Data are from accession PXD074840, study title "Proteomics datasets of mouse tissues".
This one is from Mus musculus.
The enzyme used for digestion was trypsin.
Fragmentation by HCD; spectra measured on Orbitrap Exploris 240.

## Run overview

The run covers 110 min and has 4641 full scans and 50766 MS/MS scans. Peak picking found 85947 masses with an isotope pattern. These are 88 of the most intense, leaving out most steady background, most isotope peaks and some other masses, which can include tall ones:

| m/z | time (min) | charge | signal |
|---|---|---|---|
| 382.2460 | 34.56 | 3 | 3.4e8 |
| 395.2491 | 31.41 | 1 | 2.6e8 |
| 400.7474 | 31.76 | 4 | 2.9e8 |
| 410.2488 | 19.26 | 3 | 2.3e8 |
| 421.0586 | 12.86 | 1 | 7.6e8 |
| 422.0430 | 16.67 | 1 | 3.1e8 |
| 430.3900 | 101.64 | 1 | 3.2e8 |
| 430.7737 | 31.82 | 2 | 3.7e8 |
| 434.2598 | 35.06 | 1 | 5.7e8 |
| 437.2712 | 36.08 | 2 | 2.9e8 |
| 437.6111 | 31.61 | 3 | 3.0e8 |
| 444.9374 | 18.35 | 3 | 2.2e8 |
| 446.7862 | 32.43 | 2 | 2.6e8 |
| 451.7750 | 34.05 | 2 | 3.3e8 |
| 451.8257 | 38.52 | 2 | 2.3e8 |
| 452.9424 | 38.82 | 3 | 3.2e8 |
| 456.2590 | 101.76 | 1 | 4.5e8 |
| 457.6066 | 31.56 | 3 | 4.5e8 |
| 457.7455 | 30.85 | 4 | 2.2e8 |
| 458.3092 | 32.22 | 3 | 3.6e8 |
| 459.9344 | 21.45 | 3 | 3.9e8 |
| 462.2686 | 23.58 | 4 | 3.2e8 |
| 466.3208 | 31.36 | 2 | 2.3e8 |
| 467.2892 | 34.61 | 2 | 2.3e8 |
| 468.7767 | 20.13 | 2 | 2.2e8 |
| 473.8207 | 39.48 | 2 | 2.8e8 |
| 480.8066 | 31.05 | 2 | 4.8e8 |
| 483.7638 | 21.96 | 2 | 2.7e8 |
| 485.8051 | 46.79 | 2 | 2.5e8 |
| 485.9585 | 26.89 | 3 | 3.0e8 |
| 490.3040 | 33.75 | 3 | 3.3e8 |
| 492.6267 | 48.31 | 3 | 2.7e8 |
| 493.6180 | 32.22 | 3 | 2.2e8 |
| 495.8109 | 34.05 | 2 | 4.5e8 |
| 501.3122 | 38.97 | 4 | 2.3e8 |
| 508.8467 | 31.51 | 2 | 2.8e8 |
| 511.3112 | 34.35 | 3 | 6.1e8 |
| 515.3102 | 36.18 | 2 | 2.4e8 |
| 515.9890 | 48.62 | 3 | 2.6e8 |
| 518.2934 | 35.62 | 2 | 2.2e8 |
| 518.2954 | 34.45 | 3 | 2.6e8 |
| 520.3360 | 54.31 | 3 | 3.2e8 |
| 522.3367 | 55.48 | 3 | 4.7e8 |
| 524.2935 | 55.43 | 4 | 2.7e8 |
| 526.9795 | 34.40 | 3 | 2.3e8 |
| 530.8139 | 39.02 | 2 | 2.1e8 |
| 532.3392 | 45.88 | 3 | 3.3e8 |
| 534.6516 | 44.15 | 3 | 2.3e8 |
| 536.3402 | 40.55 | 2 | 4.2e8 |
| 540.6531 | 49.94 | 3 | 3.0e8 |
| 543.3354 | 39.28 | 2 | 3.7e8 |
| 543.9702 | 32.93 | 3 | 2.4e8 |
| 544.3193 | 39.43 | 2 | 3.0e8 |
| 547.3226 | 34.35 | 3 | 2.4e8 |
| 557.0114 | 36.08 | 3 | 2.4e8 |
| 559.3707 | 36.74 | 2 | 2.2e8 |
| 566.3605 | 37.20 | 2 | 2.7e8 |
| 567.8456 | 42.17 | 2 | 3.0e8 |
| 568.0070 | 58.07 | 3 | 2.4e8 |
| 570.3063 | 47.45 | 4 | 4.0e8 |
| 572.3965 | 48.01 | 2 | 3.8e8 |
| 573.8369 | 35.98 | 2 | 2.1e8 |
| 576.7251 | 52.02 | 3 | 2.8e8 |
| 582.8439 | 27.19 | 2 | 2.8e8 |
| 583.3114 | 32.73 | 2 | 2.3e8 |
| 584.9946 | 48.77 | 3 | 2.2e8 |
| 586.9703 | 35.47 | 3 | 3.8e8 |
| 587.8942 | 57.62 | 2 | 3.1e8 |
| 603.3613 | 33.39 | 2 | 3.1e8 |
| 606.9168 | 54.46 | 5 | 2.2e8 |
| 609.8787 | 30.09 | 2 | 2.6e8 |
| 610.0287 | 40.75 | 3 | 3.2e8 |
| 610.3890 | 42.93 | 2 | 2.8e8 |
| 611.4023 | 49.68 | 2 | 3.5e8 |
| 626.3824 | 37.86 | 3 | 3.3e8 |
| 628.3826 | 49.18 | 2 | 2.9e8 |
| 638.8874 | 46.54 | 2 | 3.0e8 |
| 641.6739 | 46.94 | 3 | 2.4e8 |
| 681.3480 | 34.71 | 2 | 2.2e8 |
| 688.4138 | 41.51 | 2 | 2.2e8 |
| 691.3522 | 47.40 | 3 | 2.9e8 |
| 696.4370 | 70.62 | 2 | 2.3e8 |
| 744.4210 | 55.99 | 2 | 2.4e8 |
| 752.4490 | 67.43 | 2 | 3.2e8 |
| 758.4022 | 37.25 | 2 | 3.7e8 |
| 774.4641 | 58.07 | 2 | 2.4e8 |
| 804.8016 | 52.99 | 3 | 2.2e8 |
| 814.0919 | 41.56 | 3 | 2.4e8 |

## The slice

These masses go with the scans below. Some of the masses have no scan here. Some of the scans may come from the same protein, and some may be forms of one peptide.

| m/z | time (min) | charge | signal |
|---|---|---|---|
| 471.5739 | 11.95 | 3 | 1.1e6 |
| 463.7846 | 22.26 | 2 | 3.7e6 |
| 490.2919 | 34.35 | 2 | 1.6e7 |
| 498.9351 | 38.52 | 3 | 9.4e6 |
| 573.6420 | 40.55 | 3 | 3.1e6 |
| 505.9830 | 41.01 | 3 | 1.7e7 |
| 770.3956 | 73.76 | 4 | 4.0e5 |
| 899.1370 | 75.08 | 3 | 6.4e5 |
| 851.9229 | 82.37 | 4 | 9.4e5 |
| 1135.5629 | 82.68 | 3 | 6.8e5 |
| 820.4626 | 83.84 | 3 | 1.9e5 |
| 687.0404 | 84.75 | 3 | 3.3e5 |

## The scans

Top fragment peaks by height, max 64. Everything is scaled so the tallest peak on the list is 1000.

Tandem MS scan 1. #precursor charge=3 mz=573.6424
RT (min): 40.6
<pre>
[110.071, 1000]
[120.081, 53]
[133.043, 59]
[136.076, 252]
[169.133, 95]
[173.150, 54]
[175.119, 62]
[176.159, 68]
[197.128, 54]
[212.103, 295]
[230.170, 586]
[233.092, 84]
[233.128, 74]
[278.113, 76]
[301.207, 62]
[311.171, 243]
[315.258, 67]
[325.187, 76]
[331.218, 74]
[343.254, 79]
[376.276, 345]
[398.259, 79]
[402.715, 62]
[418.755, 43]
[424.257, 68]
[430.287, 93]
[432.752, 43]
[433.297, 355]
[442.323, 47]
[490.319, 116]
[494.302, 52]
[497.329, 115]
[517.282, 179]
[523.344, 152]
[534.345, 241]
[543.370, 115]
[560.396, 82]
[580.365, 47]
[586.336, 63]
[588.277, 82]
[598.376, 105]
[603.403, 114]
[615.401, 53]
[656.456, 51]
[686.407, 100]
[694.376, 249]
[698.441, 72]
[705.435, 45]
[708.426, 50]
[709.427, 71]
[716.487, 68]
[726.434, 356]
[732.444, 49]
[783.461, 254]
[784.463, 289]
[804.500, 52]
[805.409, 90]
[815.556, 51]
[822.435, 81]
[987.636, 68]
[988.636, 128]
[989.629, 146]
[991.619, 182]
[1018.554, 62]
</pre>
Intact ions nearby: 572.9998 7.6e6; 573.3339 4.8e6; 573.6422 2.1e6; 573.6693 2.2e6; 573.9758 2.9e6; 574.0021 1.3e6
Fragment assignments: 133.043 [imm(C(cam))], 136.076 [imm(Y)], 230.170 [cleaved tag], 278.113 [b2], 311.171 [internal-PNV], 325.187 [internal-PVQ], 376.276 [y1], 402.715 [y5-H2O 2+], 424.257 [internal-PNVL], 433.297 [y2], 534.345 [y3], 588.277 [b5], 694.376 [y4], 805.409 [y5-NH3], 822.435 [y5], 1018.554 [y7]
Sequences that fit: {"YNPNVLPVQC[+57.0215]TGK[+229.1629]": "high, 99%"}

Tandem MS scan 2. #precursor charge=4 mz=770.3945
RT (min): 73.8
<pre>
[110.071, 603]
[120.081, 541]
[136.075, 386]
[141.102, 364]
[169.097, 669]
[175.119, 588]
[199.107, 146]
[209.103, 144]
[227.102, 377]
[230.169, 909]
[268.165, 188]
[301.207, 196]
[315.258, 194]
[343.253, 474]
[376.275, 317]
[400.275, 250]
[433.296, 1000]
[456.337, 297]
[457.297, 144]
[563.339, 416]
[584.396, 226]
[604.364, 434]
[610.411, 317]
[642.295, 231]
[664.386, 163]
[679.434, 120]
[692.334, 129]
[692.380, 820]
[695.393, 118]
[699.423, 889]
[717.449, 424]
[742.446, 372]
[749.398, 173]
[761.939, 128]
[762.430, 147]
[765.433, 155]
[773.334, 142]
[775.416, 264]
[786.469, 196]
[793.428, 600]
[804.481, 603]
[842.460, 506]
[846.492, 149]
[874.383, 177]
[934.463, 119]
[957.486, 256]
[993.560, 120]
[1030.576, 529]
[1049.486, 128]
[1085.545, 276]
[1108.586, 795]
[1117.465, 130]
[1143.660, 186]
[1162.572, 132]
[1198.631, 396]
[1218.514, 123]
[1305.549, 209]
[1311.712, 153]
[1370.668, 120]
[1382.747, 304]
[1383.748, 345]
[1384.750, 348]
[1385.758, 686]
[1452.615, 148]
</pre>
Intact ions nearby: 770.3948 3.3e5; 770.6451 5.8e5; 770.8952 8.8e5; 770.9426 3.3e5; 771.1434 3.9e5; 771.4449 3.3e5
Fragment assignments: no assignments
Sequences that fit: unknown

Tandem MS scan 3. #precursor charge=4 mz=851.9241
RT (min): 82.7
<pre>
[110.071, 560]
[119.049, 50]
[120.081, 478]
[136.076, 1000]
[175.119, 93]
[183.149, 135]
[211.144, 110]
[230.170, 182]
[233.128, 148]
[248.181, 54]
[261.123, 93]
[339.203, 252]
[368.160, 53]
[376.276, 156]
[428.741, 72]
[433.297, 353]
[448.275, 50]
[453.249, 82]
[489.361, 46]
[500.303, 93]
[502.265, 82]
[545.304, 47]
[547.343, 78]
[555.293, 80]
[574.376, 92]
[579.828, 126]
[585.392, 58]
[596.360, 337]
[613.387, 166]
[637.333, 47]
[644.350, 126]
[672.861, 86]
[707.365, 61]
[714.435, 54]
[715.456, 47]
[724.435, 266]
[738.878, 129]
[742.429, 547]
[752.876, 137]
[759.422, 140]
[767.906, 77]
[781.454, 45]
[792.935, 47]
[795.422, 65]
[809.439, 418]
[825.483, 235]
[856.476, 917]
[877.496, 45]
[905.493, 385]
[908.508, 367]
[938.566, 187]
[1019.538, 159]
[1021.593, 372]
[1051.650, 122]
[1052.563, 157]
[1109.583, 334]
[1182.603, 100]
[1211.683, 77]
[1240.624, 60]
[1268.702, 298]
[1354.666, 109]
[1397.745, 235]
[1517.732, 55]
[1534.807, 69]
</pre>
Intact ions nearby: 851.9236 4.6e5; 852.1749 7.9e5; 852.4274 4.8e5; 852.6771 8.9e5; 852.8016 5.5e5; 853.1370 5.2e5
Fragment assignments: 120.081 [imm(F)], 136.076 [imm(Y)], 183.149 [internal-PL-CO], 211.144 [internal-PL], 230.170 [cleaved tag], 233.128 [internal-YP-CO], 261.123 [internal-YP], 339.203 [internal-PLQ], 368.160 [internal-YFG], 376.276 [y1], 428.741 [y5 2+], 433.297 [y2], 500.303 [b3], 502.265 [internal-PLQY], 585.392 [a4], 596.360 [y3], 613.387 [b4], 714.435 [a5], 742.429 [b5], 759.422 [y4], 856.476 [y5], 877.496 [a6], 905.493 [b6], 1019.538 [y6], 1052.563 [b7], 1109.583 [b8], 1182.603 [y7], 1240.624 [b9], 1354.666 [b11], 1517.732 [b12]
Sequences that fit: {"[+229.1629]-VGNIEYFGMGGYYGFPLQYYPYYGK[+229.1629]": "high, 99%"}
Probably mixed in: [+229.1629]-AFVFDVLHEGC[+57.0215]LITPPELLR/3 at m/z 852.47, with 175.119 [y1], 448.275 [b2], 547.343 [b3], 724.435 [y6], 809.439 [b5], 825.483 [y7], 908.508 [b6], 938.566 [y8], 1021.593 [b7], 1051.650 [y9], 1211.683 [y10], 1268.702 [y11], 1397.745 [y12], 1534.807 [y13]

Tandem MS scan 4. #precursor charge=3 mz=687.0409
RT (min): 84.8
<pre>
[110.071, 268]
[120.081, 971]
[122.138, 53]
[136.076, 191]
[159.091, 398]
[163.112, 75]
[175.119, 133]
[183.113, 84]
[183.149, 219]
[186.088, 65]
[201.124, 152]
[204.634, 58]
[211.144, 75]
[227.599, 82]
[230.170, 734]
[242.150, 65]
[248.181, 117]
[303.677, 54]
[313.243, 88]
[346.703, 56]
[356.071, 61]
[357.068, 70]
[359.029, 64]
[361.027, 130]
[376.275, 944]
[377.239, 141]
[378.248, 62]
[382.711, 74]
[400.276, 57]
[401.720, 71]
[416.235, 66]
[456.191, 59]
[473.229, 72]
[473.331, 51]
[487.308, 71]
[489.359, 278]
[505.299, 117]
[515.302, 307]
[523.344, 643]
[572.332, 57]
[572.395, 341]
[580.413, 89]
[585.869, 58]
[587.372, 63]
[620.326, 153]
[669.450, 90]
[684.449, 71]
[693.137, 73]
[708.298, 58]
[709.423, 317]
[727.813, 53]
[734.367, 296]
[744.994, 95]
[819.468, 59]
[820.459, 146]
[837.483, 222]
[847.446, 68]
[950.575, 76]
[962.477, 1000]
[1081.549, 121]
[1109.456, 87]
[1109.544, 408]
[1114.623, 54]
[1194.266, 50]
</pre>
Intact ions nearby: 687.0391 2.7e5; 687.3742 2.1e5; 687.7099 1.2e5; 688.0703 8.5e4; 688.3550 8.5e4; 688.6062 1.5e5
Fragment assignments: 120.081 [imm(F)], 159.091 [imm(W)], 230.170 [cleaved tag], 242.150 [internal-IQ], 346.703 [y3-NH3 2+], 376.275 [y1], 377.239 [b1], 505.299 [b2], 523.344 [y2], 620.326 [b3], 709.423 [y3], 734.367 [b4], 819.468 [y4-H2O], 820.459 [y4-NH3], 837.483 [y4], 847.446 [b5], 962.477 [b6], 1081.549 [a7], 1109.544 [b7]
Sequences that fit: {"[+229.1629]-FQDNLDFIQWFK[+229.1629]": "high, 99%"}

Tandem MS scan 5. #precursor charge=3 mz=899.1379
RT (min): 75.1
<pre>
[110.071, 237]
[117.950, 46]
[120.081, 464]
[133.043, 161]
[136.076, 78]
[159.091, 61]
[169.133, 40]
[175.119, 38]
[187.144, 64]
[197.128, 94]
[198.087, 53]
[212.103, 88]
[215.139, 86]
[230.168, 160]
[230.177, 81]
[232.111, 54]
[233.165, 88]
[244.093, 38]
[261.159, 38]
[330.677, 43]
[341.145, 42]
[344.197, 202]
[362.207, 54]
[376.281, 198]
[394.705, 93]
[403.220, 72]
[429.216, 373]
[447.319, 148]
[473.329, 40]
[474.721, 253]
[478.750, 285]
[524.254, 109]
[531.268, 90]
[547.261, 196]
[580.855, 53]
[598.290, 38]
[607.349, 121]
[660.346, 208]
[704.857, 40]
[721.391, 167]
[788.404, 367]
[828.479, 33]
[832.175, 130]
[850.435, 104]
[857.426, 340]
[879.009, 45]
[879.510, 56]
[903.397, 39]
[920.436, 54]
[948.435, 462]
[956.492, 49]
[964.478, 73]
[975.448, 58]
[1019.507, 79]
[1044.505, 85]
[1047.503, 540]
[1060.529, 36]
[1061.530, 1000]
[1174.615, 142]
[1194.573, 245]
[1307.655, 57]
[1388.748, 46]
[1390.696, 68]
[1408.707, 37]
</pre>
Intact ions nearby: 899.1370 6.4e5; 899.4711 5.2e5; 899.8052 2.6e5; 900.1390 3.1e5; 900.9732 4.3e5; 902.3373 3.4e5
Fragment assignments: 120.081 [imm(F)], 133.043 [imm(C(cam))], 187.144 [internal-IT-CO], 197.128 [internal-IT-H2O], 212.103 [internal-PN], 215.139 [internal-IT], 233.165 [internal-FI-CO], 244.093 [internal-NE], 261.159 [internal-FI], 341.145 [internal-PNE], 344.197 [internal-FIT-H2O], 362.207 [internal-FIT], 376.281 [y1], 447.319 [y2], 531.268 [y7 2+], 547.261 [b3], 607.349 [y3], 660.346 [b4], 721.391 [y4], 788.404 [b5], 850.435 [y5], 920.436 [a6], 948.435 [b6], 964.478 [y6], 1019.507 [a7], 1044.505 [y7-NH3], 1047.503 [b7], 1061.530 [y7], 1174.615 [y8], 1194.573 [b8], 1307.655 [b9], 1388.748 [y10], 1390.696 [b10-H2O], 1408.707 [b10]
Sequences that fit: {"[+229.1629]-SDDLQC[+57.0215]VFITLLPNENC[+57.0215]AK[+229.1629]": "fairly high, 90%"}

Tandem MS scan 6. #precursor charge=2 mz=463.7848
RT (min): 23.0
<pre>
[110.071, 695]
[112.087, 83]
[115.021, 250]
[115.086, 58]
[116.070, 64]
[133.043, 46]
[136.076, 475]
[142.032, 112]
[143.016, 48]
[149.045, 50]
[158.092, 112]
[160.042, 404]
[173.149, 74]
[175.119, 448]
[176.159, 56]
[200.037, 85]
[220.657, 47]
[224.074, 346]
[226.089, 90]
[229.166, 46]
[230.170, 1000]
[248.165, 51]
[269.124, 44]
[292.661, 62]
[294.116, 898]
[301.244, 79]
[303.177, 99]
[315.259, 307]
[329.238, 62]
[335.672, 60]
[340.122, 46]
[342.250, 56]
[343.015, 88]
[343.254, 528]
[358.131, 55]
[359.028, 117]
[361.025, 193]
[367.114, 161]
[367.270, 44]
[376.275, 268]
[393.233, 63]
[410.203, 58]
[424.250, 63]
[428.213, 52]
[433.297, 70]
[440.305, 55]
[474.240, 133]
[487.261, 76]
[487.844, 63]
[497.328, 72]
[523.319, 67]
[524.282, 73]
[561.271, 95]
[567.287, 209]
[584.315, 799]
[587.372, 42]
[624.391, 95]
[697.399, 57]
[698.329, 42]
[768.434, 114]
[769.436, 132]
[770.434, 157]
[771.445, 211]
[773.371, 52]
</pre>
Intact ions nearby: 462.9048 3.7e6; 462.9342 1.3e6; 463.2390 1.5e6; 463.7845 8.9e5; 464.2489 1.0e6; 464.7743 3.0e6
Fragment assignments: no assignments
Sequences that fit: none found

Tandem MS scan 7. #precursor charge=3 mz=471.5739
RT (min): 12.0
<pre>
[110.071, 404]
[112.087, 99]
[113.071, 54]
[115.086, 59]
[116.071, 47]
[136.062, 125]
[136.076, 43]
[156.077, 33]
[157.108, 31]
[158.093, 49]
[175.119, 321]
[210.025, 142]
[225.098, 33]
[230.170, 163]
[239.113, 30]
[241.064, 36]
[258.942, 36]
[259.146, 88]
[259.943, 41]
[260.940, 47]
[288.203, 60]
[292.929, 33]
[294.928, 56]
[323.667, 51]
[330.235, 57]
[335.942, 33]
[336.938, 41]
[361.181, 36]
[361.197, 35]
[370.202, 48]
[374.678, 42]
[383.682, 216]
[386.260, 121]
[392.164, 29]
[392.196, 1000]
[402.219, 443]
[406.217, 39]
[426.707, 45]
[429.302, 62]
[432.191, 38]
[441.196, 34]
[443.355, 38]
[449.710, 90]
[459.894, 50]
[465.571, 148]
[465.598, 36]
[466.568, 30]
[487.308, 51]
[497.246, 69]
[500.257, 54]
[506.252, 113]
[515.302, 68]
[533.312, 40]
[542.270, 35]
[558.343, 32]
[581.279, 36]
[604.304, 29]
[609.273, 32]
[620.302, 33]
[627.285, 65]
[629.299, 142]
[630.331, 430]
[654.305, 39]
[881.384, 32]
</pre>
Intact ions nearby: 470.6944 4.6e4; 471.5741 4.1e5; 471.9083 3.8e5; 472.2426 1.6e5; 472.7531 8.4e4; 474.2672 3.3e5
Fragment assignments: 110.071 [imm(H)], 112.087 [imm(R-NH3)], 157.108 [y1-H2O], 158.093 [y1-NH3], 175.119 [y1], 230.170 [cleaved tag], 259.146 [y4 2+], 323.667 [y5 2+], 361.181 [y3], 383.682 [y6-NH3 2+], 392.196 [y6 2+], 402.219 [b2], 441.196 [y7-NH3 2+], 449.710 [y7 2+], 465.571 [p-H2O 3+], 487.308 [a3], 497.246 [y8-H2O 2+], 500.257 [y4-NH3], 506.252 [y8 2+], 515.302 [b3], 629.299 [y5-NH3], 630.331 [b4], 881.384 [y7-NH3]
Sequences that fit: {"[+229.1629]-GDIN[+0.9840]HERGER": "high, 99%"}

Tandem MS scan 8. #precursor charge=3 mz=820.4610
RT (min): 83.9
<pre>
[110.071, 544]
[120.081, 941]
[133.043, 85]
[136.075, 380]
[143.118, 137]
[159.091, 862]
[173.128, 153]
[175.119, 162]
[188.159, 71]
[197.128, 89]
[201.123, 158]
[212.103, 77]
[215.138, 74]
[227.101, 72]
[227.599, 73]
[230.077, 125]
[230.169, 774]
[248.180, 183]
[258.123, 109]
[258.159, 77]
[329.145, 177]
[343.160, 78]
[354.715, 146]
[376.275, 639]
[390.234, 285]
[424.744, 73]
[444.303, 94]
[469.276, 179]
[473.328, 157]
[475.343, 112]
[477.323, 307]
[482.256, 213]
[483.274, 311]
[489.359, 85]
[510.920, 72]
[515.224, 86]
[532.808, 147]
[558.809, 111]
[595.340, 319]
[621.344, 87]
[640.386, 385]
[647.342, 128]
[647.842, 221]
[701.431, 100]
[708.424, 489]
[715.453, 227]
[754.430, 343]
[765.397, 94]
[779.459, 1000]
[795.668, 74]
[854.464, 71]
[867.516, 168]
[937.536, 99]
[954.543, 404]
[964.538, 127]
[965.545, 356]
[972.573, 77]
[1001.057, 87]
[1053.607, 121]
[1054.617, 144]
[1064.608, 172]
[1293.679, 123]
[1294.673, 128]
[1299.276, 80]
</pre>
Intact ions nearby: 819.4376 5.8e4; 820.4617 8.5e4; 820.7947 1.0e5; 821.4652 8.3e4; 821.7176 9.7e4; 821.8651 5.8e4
Fragment assignments: 110.071 [imm(H)], 136.075 [imm(Y)], 159.091 [imm(W)], 173.128 [internal-SL-CO], 201.123 [internal-SL], 230.077 [internal-ND], 230.169 [cleaved tag], 258.123 [internal-AW], 329.145 [internal-VND], 343.160 [internal-NDI], 354.715 [b4 2+], 376.275 [y1], 390.234 [b5 2+], 477.323 [y2], 482.256 [b2], 483.274 [b6 2+], 515.224 [internal-WVND], 532.808 [b7 2+], 595.340 [b3], 640.386 [y3], 647.342 [b9 2+], 708.424 [b4], 754.430 [y4], 779.459 [b5], 867.516 [y5], 954.543 [y6], 965.545 [b6], 1053.607 [y7], 1054.617 [y7 iso1], 1064.608 [b7], 1293.679 [b9], 1294.673 [b9 iso1]
Sequences that fit: {"[+229.1629]-HDIIAWVNDIVSLNYTK[+229.1629]": "high, 99%"}

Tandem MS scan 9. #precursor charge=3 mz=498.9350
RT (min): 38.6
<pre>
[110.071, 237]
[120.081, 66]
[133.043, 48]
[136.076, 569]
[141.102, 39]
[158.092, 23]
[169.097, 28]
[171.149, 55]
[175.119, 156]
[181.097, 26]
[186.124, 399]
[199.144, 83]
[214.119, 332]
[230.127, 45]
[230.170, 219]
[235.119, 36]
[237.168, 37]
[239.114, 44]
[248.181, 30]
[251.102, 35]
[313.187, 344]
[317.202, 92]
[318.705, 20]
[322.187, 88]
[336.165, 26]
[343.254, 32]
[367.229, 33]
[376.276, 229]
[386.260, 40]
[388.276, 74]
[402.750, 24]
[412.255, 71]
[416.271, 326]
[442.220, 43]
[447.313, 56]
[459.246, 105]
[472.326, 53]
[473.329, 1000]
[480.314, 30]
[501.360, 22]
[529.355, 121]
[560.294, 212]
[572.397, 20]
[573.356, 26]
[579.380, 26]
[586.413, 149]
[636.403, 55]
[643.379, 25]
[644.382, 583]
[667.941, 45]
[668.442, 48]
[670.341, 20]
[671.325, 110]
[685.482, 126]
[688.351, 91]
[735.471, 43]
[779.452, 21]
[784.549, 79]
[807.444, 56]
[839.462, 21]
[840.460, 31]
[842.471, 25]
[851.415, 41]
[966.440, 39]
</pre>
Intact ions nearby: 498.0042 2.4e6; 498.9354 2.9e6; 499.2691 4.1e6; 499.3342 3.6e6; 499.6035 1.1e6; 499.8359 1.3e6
Fragment assignments: 110.071 [imm(H)], 120.081 [imm(F)], 136.076 [imm(Y)], 158.092 [y1-NH3], 175.119 [y1], 230.127 [y3 2+], 230.170 [cleaved tag], 239.114 [internal-TH], 317.202 [b1], 322.187 [y2], 336.165 [y5-NH3 2+], 388.276 [a2], 416.271 [b2], 442.220 [y3-NH3], 459.246 [y3], 501.360 [a3], 529.355 [b3], 560.294 [y4], 644.382 [b4], 670.341 [y5-H2O], 671.325 [y5-NH3], 688.351 [y5], 779.452 [a5], 807.444 [b5], 851.415 [y6], 966.440 [y7]
Sequences that fit: {"[+229.1629]-SVIDYQTHFR": "high, 99%"}

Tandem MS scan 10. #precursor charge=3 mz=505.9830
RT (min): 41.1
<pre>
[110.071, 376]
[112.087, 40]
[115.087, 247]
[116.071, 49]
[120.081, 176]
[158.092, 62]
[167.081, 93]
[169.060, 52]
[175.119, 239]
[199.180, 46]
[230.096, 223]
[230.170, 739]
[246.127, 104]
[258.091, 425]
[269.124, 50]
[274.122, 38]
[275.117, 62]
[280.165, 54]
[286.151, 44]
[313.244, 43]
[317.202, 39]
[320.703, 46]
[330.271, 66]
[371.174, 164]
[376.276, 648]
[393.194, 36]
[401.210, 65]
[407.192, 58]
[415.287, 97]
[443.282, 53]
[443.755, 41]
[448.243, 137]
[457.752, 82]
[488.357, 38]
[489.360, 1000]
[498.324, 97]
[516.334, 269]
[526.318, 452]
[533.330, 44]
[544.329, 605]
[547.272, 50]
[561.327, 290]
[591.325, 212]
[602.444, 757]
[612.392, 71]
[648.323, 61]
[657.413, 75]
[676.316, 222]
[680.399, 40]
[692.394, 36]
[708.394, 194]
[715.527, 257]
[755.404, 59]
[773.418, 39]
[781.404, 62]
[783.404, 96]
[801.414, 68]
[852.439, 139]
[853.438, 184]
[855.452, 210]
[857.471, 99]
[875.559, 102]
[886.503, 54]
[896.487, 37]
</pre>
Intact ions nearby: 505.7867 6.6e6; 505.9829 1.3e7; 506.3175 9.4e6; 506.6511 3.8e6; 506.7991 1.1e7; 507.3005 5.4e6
Fragment assignments: 169.060 [b2-H2O], 230.096 [internal-PC[+57.0215]-CO], 230.170 [cleaved tag], 246.127 [internal-C[+57.0215]I-CO], 258.091 [internal-PC[+57.0215]], 274.122 [internal-C[+57.0215]I], 371.174 [internal-PC[+57.0215]I], 376.276 [y1], 401.210 [b5 2+], 415.287 [internal-GK[+229.1629]], 457.752 [b6 2+], 489.360 [y2], 516.334 [a3], 526.318 [b3-H2O], 544.329 [b3], 602.444 [y3], 715.527 [y4], 773.418 [a5], 783.404 [b5-H2O], 801.414 [b5], 875.559 [y5], 896.487 [b6-H2O]
Sequences that fit: {"EGK[+229.1629]PC[+57.0215]IIIK[+229.1629]": "high, 99%"}

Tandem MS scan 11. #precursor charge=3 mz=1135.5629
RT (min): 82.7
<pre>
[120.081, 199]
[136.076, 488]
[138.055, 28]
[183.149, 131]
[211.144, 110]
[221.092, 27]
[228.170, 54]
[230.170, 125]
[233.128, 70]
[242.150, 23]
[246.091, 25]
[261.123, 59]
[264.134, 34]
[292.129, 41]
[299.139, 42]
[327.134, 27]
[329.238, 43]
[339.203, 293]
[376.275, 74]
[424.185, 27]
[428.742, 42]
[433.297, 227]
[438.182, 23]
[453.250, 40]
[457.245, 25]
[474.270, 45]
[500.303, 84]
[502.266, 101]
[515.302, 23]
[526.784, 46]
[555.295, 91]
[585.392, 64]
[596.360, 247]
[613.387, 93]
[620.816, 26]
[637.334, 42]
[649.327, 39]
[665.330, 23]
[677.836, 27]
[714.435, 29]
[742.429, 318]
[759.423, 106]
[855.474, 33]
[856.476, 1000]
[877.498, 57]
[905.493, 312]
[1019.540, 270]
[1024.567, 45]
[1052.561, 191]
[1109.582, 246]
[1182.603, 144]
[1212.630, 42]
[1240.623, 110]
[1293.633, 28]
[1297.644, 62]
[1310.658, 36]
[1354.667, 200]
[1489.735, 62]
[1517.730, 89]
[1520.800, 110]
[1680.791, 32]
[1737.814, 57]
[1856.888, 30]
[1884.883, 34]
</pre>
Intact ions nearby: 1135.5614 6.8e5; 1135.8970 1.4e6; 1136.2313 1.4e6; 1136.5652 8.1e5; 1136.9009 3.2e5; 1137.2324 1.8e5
The same neutral mass as scan 3, in a different charge state and at about the same time. The peaks in common include scan 3's y1, y2, y3, y4, y5, y5 2+, y6 and y7.
Fragment assignments: 120.081 [imm(F)], 136.076 [imm(Y)], 183.149 [internal-PL-CO], 211.144 [internal-PL], 221.092 [internal-GY], 230.170 [cleaved tag], 233.128 [internal-YP-CO], 242.150 [internal-LQ], 246.091 [internal-GMG], 261.123 [internal-YP], 264.134 [internal-QY-CO], 292.129 [internal-QY], 299.139 [internal-YY-CO], 327.134 [internal-YY], 329.238 [b1], 339.203 [internal-PLQ], 376.275 [y1], 424.185 [internal-YYP], 428.742 [y5 2+], 433.297 [y2], 500.303 [b3], 502.266 [internal-PLQY], 585.392 [a4], 596.360 [y3], 613.387 [b4], 665.330 [internal-PLQYY], 714.435 [a5], 742.429 [b5], 759.423 [y4], 856.476 [y5], 877.498 [a6], 905.493 [b6], 1019.540 [y6], 1024.567 [a7], 1052.561 [b7], 1109.582 [b8], 1182.603 [y7], 1212.630 [a9], 1240.623 [b9], 1293.633 [y8-NH3], 1297.644 [b10], 1310.658 [y8], 1354.667 [b11], 1489.735 [a12], 1517.730 [b12], 1520.800 [y10], 1680.791 [b13], 1737.814 [b14], 1856.888 [a15], 1884.883 [b15]
Sequences that fit: {"[+229.1629]-VGNIEYFGMGGYYGFPLQYYPYYGK[+229.1629]": "high, 99%"}

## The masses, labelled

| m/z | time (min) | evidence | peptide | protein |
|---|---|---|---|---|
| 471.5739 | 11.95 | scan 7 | [+229.1629]-GDIN[+0.9840]HERGER | Atp1b1 |
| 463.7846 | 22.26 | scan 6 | unlabelled | - |
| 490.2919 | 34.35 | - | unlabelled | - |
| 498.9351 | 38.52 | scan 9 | [+229.1629]-SVIDYQTHFR | Tmed7 |
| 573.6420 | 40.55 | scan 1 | YNPNVLPVQC[+57.0215]TGK[+229.1629] | Atp1b1 |
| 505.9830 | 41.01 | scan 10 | EGK[+229.1629]PC[+57.0215]IIIK[+229.1629] | Atp1b1 |
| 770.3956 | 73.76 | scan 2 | unlabelled | - |
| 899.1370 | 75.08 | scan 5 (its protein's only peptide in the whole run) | [+229.1629]-SDDLQC[+57.0215]VFITLLPNENC[+57.0215]AK[+229.1629] | Klk1b26 (rests on one peptide) |
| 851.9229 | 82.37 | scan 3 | [+229.1629]-VGNIEYFGMGGYYGFPLQYYPYYGK[+229.1629] | Atp1b1 |
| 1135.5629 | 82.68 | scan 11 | [+229.1629]-VGNIEYFGMGGYYGFPLQYYPYYGK[+229.1629] | Atp1b1 |
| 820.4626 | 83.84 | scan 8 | [+229.1629]-HDIIAWVNDIVSLNYTK[+229.1629] | Mapre2 |
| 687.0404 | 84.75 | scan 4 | [+229.1629]-FQDNLDFIQWFK[+229.1629] | Mapre2 |

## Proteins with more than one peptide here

- Scans 1, 3, 7, 10 and 11: 4 peptides of Sodium/potassium-transporting ATPase subunit beta-1 (Atp1b1, P14094). These scans cover residues 137-146, 171-179, 205-217 and 225-249 of its 304 residues.
- Scans 4 and 8: 2 peptides of Microtubule-associated protein RP/EB family member 2 (Mapre2, Q8R001). These scans cover residues 60-76 and 143-154 of its 326 residues.